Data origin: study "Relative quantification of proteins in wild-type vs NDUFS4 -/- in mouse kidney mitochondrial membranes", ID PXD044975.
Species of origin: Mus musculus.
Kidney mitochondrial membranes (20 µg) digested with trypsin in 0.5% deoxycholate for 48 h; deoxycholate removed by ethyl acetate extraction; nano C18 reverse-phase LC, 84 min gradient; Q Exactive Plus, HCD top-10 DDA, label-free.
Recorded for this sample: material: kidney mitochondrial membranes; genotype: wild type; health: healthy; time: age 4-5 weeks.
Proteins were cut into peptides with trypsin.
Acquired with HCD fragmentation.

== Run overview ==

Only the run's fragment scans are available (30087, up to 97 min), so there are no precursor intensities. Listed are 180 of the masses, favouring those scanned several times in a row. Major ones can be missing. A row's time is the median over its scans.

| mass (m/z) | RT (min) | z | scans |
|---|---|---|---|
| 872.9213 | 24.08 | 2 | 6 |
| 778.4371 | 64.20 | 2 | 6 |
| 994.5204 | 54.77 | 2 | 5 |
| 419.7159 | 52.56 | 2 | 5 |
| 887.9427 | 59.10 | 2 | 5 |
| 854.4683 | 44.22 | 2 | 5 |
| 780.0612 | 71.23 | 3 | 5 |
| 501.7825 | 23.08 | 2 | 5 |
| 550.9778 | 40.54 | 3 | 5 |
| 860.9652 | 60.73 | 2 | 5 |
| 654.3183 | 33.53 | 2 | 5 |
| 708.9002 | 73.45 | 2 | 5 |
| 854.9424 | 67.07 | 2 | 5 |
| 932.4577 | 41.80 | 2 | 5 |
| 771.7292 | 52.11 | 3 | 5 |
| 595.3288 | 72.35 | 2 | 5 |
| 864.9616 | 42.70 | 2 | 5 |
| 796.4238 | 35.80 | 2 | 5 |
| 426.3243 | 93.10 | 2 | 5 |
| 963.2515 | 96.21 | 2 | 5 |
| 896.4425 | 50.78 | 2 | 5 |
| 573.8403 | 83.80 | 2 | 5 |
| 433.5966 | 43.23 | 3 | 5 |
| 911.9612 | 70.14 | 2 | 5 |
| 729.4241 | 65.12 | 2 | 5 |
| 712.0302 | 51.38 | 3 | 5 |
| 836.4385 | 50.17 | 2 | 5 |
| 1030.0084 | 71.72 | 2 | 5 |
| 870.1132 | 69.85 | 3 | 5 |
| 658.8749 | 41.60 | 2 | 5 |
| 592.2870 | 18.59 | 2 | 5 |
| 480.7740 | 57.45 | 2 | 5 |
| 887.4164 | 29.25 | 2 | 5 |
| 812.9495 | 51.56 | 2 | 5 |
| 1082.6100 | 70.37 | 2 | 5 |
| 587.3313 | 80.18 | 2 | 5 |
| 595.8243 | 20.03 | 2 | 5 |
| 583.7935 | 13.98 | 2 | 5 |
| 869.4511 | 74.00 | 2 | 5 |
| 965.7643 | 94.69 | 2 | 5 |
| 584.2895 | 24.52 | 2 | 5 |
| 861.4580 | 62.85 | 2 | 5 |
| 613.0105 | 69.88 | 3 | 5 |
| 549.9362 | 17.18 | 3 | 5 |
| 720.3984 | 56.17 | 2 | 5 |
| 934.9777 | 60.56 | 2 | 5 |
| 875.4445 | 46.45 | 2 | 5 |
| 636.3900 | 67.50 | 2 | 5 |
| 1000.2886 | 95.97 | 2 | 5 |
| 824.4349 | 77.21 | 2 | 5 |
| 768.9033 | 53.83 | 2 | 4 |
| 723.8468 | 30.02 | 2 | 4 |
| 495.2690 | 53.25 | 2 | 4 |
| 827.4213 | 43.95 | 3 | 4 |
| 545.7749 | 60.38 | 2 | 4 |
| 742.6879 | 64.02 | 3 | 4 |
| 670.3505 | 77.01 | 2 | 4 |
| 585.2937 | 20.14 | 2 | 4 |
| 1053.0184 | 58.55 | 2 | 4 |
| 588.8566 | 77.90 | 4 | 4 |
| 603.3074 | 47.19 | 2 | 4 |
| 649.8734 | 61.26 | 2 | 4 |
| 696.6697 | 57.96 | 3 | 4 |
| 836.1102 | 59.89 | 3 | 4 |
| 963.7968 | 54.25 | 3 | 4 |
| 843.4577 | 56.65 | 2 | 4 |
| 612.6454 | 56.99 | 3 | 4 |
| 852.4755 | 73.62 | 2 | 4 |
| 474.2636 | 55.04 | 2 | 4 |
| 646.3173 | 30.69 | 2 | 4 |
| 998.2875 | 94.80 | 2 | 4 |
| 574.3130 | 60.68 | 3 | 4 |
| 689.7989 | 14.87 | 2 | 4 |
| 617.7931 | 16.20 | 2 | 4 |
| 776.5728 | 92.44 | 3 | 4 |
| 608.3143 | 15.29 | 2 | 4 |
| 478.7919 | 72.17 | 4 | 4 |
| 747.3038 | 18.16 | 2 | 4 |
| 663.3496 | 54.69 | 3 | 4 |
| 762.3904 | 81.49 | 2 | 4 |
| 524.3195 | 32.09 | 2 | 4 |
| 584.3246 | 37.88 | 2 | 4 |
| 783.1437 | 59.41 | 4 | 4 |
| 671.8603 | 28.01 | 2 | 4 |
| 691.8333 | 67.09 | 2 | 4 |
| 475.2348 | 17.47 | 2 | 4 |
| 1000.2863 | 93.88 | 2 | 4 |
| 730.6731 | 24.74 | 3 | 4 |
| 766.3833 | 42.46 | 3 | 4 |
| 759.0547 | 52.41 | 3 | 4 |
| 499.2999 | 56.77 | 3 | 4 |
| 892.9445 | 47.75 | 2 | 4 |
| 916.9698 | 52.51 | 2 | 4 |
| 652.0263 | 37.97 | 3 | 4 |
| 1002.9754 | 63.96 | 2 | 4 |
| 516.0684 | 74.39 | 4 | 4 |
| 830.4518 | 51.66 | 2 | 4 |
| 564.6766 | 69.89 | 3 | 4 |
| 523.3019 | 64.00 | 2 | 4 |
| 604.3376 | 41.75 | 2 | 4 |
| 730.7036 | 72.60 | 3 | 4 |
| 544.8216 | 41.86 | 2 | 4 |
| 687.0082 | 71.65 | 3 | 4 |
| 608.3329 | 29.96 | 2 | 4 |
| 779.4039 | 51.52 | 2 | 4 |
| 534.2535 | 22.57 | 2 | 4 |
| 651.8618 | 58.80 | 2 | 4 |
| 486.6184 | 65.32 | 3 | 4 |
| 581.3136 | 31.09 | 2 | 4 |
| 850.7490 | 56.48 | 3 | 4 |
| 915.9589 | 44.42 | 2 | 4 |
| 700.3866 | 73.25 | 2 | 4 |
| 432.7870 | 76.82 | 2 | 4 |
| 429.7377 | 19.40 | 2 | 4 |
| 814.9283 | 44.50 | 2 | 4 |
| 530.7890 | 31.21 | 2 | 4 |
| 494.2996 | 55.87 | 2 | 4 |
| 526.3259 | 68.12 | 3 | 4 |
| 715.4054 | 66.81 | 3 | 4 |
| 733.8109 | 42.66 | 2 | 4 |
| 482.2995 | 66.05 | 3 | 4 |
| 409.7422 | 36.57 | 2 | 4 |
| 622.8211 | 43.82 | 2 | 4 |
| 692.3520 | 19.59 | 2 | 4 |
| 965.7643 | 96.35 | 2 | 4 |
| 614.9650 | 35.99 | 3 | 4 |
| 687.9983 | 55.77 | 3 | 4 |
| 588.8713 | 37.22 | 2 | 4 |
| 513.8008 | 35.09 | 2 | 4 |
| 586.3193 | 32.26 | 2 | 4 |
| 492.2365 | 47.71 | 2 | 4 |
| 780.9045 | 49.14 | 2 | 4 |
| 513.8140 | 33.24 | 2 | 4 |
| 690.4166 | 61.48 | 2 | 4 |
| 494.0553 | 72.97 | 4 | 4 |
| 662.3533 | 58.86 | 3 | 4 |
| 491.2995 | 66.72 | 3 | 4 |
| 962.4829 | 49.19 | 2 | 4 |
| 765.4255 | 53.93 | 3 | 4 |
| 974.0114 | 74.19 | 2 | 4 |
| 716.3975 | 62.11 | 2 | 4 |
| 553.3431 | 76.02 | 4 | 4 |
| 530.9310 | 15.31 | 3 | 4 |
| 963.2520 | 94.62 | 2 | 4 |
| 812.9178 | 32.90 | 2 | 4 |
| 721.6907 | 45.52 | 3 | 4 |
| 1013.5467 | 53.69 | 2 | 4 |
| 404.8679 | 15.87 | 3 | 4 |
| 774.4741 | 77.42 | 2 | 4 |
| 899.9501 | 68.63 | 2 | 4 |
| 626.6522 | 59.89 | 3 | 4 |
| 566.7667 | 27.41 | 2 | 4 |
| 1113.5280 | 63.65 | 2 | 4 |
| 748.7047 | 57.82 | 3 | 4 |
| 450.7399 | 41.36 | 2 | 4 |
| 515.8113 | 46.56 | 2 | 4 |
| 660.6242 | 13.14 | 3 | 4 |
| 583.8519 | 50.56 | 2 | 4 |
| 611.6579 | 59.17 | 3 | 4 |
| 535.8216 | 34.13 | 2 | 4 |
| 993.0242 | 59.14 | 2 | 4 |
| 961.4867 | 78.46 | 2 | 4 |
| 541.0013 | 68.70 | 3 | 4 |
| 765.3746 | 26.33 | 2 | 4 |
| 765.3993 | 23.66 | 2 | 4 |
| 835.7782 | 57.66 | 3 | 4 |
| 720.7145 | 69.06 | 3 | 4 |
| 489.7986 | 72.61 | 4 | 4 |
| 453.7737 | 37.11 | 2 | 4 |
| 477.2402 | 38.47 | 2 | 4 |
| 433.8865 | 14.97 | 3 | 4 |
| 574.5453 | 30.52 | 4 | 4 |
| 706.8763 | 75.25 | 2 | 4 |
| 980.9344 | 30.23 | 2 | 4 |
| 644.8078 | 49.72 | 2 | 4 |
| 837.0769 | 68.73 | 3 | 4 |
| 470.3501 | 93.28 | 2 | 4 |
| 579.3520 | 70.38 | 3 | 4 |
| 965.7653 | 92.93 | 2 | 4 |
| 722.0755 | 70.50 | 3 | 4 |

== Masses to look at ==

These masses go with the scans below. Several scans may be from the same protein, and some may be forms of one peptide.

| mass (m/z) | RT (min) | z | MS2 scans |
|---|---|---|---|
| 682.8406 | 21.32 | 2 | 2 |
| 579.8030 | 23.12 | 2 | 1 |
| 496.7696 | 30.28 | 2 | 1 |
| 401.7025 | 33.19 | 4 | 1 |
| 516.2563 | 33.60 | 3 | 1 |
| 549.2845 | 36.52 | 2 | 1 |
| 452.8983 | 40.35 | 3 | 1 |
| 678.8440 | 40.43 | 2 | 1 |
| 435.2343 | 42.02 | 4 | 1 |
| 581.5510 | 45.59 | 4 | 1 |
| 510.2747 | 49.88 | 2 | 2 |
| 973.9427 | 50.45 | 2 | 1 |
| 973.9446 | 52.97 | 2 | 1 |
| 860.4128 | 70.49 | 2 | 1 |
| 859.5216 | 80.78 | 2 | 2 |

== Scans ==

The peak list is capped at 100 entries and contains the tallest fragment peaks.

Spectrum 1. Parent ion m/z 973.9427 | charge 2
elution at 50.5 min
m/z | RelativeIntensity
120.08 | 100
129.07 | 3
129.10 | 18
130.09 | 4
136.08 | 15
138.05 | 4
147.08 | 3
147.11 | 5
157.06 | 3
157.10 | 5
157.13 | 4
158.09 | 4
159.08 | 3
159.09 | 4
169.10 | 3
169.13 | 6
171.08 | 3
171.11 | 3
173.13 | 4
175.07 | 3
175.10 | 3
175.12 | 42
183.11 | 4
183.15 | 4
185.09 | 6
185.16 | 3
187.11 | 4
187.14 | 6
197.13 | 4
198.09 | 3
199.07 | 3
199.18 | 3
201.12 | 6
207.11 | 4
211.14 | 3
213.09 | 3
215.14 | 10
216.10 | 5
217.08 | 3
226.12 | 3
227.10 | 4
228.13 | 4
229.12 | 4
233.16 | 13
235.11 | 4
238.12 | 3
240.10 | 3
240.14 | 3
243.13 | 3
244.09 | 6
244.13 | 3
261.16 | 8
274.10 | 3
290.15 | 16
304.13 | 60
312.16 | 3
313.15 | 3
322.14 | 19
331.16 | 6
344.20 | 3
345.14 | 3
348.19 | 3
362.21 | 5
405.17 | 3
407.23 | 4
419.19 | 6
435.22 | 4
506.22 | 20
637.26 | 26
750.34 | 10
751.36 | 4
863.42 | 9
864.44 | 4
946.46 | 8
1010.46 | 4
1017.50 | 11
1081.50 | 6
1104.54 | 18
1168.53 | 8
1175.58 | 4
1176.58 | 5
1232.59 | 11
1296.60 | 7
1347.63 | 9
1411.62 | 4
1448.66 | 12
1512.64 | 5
Peak annotations: y1 (175.12); y2 (290.15); y3 (419.19); y4 (506.22); y5 (637.26); y6 (750.34); y7 (863.42); y8 (1010.46); y9 (1081.50); y10 (1168.53); y12 (1296.60); y13 (1411.62); b2 (175.07); b3 (322.14); b4 (435.22); y1-NH3 (158.09); y8-CH4SO (946.46); y9-CH4SO (1017.50); y10-CH4SO (1104.54); y11-CH4SO (1175.58); y12-CH4SO (1232.59); y14-CH4SO (1448.66); b2-H2O (157.06); b3-H2O (304.13); a2 (147.08); a4 (407.23); internal GA (129.07); internal AS (159.08); internal LT-CO (187.14); internal LT-H2O (197.13); internal GAS-H2O (198.09); internal TD-H2O (199.07); internal SF-CO (207.11); internal LT (215.14); internal GAS (216.10); internal TD (217.08); internal FL-CO (233.16); internal SF (235.11); internal DGA (244.09); internal FL (261.16); internal TDG (274.10); internal FLT-H2O (344.20); internal TDGA (345.14); internal SFL (348.19); internal FLT (362.21); immonium F (120.08); y11-CH4SO M+1 (1176.58)
Best match: SSFLTDGASAM(+15.99)LIMSEDR
Confidence: confident

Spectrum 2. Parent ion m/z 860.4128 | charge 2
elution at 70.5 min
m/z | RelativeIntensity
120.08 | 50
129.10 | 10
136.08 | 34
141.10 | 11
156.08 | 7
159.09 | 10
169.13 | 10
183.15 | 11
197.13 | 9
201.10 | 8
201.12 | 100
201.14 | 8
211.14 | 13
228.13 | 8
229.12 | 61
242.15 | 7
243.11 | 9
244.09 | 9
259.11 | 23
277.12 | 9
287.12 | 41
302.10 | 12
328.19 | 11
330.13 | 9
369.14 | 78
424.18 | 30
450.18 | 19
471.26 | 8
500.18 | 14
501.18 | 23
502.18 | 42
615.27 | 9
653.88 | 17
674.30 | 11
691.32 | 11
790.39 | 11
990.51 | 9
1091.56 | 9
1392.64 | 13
Peak annotations: y2 (287.12); y3 (450.18); y5 (691.32); y6 (790.39); y8 (990.51); y9 (1091.56); y12 (1392.64); b2 (229.12); b3 (328.19); y5-NH3 (674.30); a2 (201.12); internal VQ (228.13); internal QL (242.15); internal DDA (302.10); internal VDD (330.13); immonium Y (136.08)
Best match: DLVDDATSLVQLYHM
Confidence: confident

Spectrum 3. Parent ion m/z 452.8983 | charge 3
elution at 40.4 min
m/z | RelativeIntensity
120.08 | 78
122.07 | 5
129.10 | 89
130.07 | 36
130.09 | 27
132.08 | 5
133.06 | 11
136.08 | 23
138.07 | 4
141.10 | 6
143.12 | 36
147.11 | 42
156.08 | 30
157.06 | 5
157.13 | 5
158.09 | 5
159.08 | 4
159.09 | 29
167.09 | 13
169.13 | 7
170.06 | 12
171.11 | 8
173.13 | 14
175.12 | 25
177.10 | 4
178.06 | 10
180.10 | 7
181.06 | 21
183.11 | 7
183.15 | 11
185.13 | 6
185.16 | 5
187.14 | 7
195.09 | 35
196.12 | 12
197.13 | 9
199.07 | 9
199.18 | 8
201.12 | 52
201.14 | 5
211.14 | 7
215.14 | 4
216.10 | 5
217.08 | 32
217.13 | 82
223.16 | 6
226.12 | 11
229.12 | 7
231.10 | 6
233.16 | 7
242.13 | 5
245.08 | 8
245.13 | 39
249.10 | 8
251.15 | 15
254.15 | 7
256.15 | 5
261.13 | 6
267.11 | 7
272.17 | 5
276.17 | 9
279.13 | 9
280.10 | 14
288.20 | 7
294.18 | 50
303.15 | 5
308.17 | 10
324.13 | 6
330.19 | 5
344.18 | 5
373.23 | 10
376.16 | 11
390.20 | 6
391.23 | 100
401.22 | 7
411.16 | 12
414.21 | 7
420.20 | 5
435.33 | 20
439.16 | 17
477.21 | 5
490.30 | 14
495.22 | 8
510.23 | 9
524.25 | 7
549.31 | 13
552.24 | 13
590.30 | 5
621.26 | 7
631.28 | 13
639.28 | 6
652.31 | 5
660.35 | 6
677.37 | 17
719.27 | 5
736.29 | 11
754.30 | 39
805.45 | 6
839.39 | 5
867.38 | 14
Peak annotations: y1 (147.11); y2 (294.18); y3 (391.23); y3++ (196.12); y4 (490.30); y7 (805.45); b2 (245.08); b4 (439.16); b5 (552.24); b6 (639.28); b7 (754.30); b8 (867.38); y1-H2O (129.10); y1-NH3 (130.09); y2-H2O (276.17); y3-H2O (373.23); b6-H2O (621.26); b7-H2O (736.29); a2 (217.08); a4 (411.16); a5 (524.25); a8 (839.39); internal GHL (308.17); internal EGH (324.13); immonium F (120.08)
Best match: DEGHLSDIVPFK
Confidence: confident

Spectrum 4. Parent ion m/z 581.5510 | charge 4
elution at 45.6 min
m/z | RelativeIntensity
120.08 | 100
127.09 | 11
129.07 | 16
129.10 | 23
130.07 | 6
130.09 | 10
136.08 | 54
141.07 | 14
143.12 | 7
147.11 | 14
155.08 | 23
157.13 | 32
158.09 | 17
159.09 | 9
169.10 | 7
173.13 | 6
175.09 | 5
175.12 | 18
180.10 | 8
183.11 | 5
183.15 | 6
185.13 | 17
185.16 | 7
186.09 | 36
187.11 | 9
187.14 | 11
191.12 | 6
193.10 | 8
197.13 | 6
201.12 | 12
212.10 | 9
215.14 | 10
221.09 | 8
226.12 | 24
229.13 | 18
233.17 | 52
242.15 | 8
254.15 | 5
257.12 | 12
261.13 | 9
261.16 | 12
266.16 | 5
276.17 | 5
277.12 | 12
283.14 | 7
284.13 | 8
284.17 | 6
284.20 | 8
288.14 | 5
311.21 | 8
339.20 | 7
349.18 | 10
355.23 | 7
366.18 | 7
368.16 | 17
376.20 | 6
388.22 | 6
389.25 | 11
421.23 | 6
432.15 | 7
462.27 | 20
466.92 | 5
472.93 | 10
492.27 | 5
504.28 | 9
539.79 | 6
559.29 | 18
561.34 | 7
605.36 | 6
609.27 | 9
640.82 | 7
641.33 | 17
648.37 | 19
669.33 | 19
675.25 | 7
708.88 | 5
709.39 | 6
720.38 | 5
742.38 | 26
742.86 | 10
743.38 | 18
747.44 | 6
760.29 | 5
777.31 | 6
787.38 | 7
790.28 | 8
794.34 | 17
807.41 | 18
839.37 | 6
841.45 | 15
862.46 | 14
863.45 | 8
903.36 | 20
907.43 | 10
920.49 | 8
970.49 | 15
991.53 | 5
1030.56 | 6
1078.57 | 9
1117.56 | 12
Peak annotations: y1 (147.11); y2 (284.17); y4 (492.27); y5 (605.36); y6 (720.38); y7 (807.41); y8 (920.49); y9 (991.53); y10 (1078.57); y10++ (539.79); y14++ (708.88); y14+++ (472.93); b2 (186.09); b3 (257.12); b8 (794.34); b9 (907.43); y1-H2O (129.10); y1-NH3 (130.09); y2-H2O (266.16); b8-NH3 (777.31); a2 (158.09); a3 (229.13); y14++ M+1 (709.39)
Best match: NAAGHLDDLPGALSALSDLHAHK
Confidence: confident

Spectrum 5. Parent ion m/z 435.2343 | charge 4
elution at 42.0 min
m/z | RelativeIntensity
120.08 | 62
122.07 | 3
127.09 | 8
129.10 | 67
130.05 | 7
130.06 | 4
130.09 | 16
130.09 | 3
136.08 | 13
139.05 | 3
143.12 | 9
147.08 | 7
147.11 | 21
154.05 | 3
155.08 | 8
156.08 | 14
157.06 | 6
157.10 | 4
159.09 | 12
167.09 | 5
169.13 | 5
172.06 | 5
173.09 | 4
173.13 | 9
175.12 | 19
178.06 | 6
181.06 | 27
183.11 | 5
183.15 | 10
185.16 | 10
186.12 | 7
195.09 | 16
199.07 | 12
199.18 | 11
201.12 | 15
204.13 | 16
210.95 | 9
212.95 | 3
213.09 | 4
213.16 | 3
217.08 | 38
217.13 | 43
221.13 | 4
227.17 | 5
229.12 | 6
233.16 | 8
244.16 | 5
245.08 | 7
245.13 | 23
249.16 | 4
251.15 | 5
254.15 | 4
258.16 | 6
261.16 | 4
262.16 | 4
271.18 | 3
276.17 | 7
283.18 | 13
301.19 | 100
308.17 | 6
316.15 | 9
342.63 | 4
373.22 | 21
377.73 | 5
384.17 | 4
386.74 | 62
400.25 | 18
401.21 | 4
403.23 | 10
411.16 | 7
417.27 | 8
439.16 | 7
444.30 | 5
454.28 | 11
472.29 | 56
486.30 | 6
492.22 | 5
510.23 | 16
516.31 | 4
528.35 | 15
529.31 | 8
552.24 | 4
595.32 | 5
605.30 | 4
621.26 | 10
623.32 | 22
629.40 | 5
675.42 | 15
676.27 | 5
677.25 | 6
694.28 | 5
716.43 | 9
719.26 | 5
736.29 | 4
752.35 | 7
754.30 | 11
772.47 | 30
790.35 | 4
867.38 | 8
Relative to scan 3, this peptide measures about 381.24 Da heavier. Recurring here: scan 3's b2, b4, b5, b7, b8 and y1. Shifted by that mass, divided by the ion's charge: scan 3's y2 to 675.42 (y6 here), y3 to 772.47 (y7 here), y3++ to 386.74 (y7++ here).
Peak annotations: y1 (147.11); y2 (204.13); y3 (301.19); y4 (400.25); y5 (528.35); y6 (675.42); y7 (772.47); y7++ (386.74); y7+++ (258.16); b2 (245.08); b4 (439.16); b5 (552.24); b7 (754.30); b8 (867.38); y1-H2O (129.10); y1-NH3 (130.09); y2-H2O (186.12); y3-H2O (283.18); b6-H2O (621.26); b7-H2O (736.29); a2 (217.08); a4 (411.16); internal VPG (254.15); internal GHL (308.17); internal LSD (316.15); internal PFK (373.22); internal VPFK (472.29); immonium F (120.08)
Best match: DEGHLSDIVPFKVPGK
Confidence: confident

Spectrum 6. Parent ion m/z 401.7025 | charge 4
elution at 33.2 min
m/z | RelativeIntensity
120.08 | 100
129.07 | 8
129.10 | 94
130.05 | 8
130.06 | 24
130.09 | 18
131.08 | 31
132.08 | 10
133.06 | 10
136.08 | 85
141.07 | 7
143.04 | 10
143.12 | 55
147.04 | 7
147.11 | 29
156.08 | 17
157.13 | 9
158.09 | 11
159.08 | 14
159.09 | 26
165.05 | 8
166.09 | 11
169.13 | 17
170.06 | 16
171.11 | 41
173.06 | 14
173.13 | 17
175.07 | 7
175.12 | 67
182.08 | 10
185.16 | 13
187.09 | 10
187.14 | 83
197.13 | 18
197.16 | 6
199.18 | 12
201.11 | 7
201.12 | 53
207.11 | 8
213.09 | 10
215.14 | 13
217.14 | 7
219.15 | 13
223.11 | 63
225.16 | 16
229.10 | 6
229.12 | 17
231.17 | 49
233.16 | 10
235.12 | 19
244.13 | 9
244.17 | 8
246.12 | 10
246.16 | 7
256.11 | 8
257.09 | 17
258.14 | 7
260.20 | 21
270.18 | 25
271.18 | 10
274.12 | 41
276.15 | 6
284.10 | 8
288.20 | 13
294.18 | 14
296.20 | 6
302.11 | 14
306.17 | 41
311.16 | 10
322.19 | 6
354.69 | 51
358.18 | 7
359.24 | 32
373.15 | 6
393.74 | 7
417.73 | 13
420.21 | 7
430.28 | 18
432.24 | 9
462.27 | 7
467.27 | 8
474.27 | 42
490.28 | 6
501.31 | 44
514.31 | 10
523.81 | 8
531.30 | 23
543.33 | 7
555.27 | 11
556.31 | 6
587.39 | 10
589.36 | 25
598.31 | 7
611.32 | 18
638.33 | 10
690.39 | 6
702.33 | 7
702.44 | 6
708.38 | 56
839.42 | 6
Peak annotations: y1 (175.12); y2 (246.16); y3 (359.24); y4 (474.27); y5 (611.32); y5++ (306.17); y6 (708.38); y6++ (354.69); y7 (839.42); y7++ (420.21); y10++ (598.31); b2 (159.08); y1-NH3 (158.09); b2-H2O (141.07); a2 (131.08); immonium Y (136.08)
Best match: GTSYKDLMPHDLAR
Confidence: confident

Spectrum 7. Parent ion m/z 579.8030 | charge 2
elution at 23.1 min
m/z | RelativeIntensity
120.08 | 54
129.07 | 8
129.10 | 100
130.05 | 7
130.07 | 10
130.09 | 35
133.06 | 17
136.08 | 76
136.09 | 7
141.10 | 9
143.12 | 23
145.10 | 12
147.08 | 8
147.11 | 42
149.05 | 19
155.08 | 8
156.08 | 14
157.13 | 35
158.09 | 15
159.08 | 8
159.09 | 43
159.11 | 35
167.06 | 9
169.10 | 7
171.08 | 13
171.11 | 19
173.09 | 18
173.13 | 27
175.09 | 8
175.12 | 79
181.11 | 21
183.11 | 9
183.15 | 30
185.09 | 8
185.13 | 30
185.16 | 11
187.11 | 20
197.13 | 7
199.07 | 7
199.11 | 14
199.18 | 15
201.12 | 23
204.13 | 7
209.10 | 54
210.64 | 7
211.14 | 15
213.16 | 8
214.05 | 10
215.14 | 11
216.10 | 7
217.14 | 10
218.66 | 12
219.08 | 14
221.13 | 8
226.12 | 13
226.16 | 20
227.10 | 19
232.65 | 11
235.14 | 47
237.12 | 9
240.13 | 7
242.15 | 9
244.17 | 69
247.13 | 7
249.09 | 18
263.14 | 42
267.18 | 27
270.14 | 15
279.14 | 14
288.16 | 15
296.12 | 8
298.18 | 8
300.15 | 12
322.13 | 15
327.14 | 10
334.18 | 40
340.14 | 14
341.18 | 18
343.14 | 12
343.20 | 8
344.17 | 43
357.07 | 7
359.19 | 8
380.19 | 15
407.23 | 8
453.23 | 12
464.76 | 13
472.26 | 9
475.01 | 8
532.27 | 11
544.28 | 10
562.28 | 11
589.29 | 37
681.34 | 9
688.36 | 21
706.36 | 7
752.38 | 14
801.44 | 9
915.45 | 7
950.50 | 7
Peak annotations: y1 (147.11); y2 (244.17); y3 (407.23); y8 (950.50); b2 (209.10); b3 (340.14); b4 (453.23); b6 (681.34); b7 (752.38); b8 (915.45); y1-H2O (129.10); y1-NH3 (130.09); y2-H2O (226.16); y5-H2O (589.29); y6-H2O (688.36); y7-H2O (801.44); b3-H2O (322.13); a2 (181.11); internal VEA (300.15); immonium Y (136.08)
Best match: HAMIVEAYPK
Confidence: confident

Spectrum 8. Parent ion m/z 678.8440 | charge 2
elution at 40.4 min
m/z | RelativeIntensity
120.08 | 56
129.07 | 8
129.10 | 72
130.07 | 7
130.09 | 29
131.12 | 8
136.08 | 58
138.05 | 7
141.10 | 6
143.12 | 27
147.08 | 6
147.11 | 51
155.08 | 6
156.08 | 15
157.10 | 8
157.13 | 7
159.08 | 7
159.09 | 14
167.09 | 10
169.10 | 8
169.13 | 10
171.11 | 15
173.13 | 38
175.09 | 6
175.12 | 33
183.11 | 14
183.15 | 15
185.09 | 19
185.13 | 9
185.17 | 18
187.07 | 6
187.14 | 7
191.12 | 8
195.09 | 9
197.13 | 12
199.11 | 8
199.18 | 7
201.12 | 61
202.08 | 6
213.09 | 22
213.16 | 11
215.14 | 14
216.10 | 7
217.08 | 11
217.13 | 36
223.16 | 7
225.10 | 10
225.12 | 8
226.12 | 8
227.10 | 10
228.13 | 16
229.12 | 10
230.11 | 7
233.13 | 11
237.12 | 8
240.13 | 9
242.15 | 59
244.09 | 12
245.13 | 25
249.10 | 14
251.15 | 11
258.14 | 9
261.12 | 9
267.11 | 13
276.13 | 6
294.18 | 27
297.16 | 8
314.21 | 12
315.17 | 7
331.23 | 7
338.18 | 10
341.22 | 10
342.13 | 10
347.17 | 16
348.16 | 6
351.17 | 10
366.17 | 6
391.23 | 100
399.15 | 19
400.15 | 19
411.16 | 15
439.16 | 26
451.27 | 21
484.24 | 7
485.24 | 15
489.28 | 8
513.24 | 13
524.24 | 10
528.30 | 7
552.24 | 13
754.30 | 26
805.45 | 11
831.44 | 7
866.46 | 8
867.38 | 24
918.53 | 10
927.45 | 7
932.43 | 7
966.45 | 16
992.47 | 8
Same neutral mass as scan 3, in a different charge state and at about the same time. Shared peaks include that scan's b4, b5, b7, b8, y1, y2, y3 and y7.
Peak annotations: y1 (147.11); y2 (294.18); y3 (391.23); y7 (805.45); y8 (918.53); y9++ (528.30); b4 (439.16); b5 (552.24); b7 (754.30); b8 (867.38); b9 (966.45); y1-H2O (129.10); y1-NH3 (130.09); a2 (217.08); a5 (524.24); internal HLS (338.18); immonium F (120.08)
Best match: DEGHLSDIVPFK
Confidence: confident

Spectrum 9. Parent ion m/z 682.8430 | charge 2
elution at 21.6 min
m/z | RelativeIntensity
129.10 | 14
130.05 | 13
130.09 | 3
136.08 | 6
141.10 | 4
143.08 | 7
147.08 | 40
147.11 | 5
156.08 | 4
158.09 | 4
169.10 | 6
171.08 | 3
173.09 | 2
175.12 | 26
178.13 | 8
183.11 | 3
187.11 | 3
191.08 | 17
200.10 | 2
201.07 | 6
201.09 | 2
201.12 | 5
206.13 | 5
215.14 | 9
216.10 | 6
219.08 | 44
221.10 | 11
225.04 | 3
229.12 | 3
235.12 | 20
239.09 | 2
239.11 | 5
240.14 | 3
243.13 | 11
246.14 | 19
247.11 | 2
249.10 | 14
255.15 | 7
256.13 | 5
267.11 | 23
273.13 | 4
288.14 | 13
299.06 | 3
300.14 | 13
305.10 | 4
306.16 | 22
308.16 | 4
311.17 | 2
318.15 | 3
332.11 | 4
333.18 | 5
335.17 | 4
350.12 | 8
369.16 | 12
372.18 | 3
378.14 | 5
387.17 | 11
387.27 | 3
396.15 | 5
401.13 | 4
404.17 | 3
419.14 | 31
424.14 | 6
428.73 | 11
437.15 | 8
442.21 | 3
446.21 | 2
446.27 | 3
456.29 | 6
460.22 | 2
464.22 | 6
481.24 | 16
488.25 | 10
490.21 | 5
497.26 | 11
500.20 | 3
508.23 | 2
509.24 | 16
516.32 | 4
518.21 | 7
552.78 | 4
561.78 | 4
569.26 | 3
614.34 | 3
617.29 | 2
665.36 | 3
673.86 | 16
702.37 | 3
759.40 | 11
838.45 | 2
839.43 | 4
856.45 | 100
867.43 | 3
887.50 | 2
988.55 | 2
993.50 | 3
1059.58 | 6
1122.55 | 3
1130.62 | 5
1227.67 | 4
Peak annotations: y1 (175.12); y3 (387.27); y4 (516.32); y6 (702.37); y7 (759.40); y8 (856.45); y8++ (428.73); y9 (993.50); y9++ (497.26); y10 (1122.55); y10++ (561.78); b2 (243.13); b3 (372.18); b4 (509.24); y1-NH3 (158.09); y8-H2O (838.45); y8-NH3 (839.43); y9-H2O++ (488.25); y10-H2O++ (552.78); y11-H2O++ (617.29); a2 (215.14); a4 (481.24); internal EEH-H2O (378.14); internal EEH (396.15); internal PGGEEV (569.26)
Best match: LEEHPGGEEVLR
Confidence: confident

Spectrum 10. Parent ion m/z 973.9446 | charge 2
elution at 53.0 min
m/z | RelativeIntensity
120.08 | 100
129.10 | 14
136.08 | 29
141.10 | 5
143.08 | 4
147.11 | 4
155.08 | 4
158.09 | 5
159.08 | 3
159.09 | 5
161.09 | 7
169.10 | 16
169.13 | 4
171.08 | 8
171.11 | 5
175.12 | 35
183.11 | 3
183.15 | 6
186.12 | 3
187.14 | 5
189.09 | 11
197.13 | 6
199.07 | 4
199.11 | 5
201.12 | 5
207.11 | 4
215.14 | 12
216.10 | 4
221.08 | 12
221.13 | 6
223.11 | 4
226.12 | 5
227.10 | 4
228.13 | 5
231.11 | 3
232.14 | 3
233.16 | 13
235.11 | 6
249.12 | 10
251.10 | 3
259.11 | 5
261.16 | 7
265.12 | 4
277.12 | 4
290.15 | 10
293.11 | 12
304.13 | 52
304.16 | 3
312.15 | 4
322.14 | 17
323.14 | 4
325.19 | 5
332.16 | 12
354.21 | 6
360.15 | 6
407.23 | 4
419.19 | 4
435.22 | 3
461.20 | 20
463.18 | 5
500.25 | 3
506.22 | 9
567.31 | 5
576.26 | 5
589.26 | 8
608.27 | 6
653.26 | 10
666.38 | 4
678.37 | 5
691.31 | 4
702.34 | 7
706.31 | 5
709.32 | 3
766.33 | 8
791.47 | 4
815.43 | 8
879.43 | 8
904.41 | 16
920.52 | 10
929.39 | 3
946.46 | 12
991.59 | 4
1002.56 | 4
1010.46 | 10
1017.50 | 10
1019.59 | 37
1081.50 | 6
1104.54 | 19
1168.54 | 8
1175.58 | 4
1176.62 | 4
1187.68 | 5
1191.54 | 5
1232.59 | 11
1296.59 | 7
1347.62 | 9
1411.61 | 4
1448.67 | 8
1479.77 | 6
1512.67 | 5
The same precursor as scan 1, but 3 min later. A modification may sit on another residue here, which would move the fragments between the two sites. Shared peaks include that scan's y2, y3, y4, y8, y9, y10, y12 and y13.
Peak annotations: y1 (175.12); y2 (290.15); y3 (419.19); y4 (506.22); y5 (653.26); y6 (766.33); y7 (879.43); y8 (1010.46); y9 (1081.50); y10 (1168.54); y12 (1296.59); y13 (1411.61); y13++ (706.31); y14 (1512.67); b3 (322.14); b4 (435.22); y1-NH3 (158.09); y5-CH4SO (589.26); y6-CH4SO (702.34); y7-CH4SO (815.43); y8-CH4SO (946.46); y9-CH4SO (1017.50); y10-CH4SO (1104.54); y10-NH3++ (576.26); y11-CH4SO (1175.58); y12-CH4SO (1232.59); y13-CH4SO (1347.62); y14-CH4SO (1448.67); b3-H2O (304.13); a4 (407.23); internal GAS (216.10); immonium F (120.08)
Best match: SSFLTDGASAMLIM(+15.99)SEDR
Confidence: confident

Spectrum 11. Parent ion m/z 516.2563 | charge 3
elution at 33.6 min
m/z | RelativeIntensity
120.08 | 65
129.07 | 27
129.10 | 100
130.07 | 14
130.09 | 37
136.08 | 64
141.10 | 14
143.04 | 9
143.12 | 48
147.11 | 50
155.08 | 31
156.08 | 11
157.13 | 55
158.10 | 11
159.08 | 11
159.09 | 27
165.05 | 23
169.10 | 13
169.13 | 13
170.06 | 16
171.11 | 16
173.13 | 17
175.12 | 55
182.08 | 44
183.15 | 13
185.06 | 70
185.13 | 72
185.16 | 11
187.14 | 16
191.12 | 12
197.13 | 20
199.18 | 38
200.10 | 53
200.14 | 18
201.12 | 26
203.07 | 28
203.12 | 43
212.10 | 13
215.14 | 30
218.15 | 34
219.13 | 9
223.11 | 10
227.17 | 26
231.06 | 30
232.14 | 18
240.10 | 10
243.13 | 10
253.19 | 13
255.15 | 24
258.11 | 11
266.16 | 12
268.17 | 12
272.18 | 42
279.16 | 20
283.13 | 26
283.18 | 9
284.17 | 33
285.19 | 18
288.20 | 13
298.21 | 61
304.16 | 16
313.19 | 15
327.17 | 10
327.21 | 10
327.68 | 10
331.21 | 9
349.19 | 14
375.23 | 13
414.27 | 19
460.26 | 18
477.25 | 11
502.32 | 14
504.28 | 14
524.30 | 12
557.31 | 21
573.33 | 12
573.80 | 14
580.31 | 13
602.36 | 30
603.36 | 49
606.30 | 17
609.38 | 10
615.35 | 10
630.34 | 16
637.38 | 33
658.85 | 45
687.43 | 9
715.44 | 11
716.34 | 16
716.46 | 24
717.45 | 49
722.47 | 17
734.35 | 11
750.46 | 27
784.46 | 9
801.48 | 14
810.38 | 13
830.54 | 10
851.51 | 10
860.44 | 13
Peak annotations: y1 (147.11); y2 (218.15); y3 (349.19); y4 (477.25); y5 (606.30); y10++ (573.80); y11++ (630.34); y12++ (658.85); b2 (231.06); y1-H2O (129.10); y1-NH3 (130.09); y2-NH3 (201.12); b8-H2O (810.38); a2 (203.07)
Best match: DN(+0.98)GIRPSSLEQMAK
Confidence: fairly confident

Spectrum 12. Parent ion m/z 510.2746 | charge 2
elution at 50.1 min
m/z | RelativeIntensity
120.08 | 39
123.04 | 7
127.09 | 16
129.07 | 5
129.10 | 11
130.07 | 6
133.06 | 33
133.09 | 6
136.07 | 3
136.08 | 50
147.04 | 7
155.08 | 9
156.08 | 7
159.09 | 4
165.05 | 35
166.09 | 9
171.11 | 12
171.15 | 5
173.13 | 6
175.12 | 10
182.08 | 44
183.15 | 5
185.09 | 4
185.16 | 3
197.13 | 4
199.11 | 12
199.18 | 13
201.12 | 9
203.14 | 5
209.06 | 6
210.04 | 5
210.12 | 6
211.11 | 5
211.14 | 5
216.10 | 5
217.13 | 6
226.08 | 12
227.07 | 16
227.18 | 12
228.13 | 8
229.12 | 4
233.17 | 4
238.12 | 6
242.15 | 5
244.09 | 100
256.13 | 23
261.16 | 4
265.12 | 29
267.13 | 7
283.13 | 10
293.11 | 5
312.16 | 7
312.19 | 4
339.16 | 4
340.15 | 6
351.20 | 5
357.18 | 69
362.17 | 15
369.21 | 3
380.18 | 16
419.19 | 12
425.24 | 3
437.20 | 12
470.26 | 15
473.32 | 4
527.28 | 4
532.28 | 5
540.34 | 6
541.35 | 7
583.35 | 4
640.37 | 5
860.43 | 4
Peak annotations: y1 (182.08); y2 (283.13); y3 (380.18); y4 (437.20); b2 (244.09); b3 (357.18); b4 (470.26); b5 (583.35); b6 (640.37); y2-H2O (265.12); y3-H2O (362.17); y4-H2O (419.19); y5-H2O (532.28); b2-H2O (226.08); b2-NH3 (227.07); b3-H2O (339.16); b3-NH3 (340.15); a2 (216.10); internal GP-CO (127.09); internal GP (155.08); internal LG (171.11); internal PT (199.11); internal LL-CO (199.18); internal LL (227.18); internal GPT-H2O (238.12); internal QL (242.15); internal GPT (256.13); internal LGPT (369.21); immonium Y (136.08)
Best match: DQLLLGPTY
Confidence: confident

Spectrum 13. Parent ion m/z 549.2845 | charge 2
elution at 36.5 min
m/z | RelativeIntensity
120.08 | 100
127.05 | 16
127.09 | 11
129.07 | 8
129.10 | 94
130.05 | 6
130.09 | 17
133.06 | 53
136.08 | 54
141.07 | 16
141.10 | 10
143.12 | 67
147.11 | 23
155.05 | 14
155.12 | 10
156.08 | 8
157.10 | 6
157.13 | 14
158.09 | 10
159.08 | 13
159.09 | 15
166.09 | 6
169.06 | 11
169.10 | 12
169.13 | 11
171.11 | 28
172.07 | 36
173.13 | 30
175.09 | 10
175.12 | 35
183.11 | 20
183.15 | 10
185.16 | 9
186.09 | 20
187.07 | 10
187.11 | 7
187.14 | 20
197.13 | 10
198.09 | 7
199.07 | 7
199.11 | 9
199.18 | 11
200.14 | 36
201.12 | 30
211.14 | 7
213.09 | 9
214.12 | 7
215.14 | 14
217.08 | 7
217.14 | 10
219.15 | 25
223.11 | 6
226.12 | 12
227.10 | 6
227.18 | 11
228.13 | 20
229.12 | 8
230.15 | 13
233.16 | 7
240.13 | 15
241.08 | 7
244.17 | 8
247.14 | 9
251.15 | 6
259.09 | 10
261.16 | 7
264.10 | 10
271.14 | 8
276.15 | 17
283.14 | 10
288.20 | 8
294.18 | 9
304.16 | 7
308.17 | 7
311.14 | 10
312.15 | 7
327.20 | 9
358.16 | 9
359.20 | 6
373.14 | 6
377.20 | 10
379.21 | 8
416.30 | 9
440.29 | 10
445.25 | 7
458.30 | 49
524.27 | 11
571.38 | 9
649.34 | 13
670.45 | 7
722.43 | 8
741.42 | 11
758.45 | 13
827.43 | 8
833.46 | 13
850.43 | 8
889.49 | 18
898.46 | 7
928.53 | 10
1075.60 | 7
Peak annotations: y2 (276.15); y3 (377.20); y4 (524.27); y7 (827.43); b2 (172.07); b3 (271.14); y1-H2O (130.05); b2-NH3 (155.05); b4-NH3 (311.14); immonium F (120.08)
Best match: GNVGFVFTKE
Confidence: leaning

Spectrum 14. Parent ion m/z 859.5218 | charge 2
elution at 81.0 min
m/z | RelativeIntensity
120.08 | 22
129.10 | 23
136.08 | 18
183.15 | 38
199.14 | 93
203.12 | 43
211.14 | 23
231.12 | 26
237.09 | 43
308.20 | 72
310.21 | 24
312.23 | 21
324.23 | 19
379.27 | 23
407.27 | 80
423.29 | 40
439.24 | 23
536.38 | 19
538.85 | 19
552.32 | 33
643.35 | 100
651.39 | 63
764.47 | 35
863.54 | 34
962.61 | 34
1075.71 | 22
Peak annotations: y2 (237.09); y6 (643.35); b2 (199.14); b3 (312.23); b8 (863.54); b9 (962.61); b10 (1075.71); internal LPP (308.20); internal VLP (310.21); internal PIL (324.23); internal VLPP (407.27); internal PILV (423.29); internal LPMP (439.24); internal PILVL (536.38); internal PMPIL (552.32); internal PMPILV (651.39)
Best match: VVLPMPILVLPPIVMS
Confidence: fairly confident

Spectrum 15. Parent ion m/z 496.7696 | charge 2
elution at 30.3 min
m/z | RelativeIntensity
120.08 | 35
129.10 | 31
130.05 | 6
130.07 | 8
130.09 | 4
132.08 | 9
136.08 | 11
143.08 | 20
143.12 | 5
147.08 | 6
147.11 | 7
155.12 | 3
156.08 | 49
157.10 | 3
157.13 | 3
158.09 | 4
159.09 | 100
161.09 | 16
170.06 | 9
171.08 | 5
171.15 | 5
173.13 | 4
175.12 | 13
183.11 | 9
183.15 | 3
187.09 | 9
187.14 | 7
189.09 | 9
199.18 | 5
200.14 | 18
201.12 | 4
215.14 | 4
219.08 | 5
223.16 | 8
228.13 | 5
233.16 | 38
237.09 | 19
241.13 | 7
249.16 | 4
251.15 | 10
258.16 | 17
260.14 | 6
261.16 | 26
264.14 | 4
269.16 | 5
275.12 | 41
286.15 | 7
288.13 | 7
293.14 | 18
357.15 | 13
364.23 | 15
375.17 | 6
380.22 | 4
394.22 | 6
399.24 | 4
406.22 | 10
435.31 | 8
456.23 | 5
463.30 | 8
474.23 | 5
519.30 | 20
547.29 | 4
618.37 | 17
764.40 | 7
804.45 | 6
Peak annotations: y1 (156.08); y2 (293.14); y3 (406.22); y4 (519.30); y5 (618.37); y6 (804.45); b2 (189.09); b3 (375.17); b4 (474.23); y2-H2O (275.12); b2-H2O (171.08); b3-H2O (357.15); b4-H2O (456.23); a2 (161.09); internal ILH (364.23); internal VILH (463.30); immonium W (159.09)
Best match: STWVILHH
Confidence: confident

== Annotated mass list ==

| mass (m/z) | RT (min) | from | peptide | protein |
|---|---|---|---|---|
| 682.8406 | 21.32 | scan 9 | LEEHPGGEEVLR | Cyb5a |
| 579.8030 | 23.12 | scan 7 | HAMIVEAYPK | Hadhb |
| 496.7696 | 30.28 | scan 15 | STWVILHH | Cyb5a |
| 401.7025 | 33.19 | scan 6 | GTSYKDLMPHDLAR | Hadhb |
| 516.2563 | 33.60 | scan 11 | DN(+0.98)GIRPSSLEQMAK | Hadhb |
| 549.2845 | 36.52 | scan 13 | GNVGFVFTKE (uncertain) | Rplp0, if the peptide is right |
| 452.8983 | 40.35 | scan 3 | DEGHLSDIVPFK | Hadhb |
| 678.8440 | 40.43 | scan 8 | DEGHLSDIVPFK | Hadhb |
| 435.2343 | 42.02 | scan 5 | DEGHLSDIVPFKVPGK | Hadhb |
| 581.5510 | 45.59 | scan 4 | NAAGHLDDLPGALSALSDLHAHK | a variant or close relative of Hba |
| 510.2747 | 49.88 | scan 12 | DQLLLGPTY | Hadhb |
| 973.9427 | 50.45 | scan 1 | SSFLTDGASAM(+15.99)LIMSEDR | Hadhb |
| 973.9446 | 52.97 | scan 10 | SSFLTDGASAMLIM(+15.99)SEDR | Hadhb |
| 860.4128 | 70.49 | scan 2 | DLVDDATSLVQLYHM | Mrps22 |
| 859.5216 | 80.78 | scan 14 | VVLPMPILVLPPIVMS | Sfxn5 |

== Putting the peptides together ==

- Scans 1, 3, 5, 6, 7, 8, 10, 11 and 12: 7 peptides of Trifunctional enzyme subunit beta, mitochondrial (Hadhb, Q99JY0). These scans cover residues 69-82, 258-273, 279-292, 309-326, 350-358 and 466-475 of its 475 residues.
- Scans 9 and 15: 2 peptides of Cytochrome b5 (Cyb5a, P56395). These scans cover residues 25-32 and 41-52 of its 134 residues.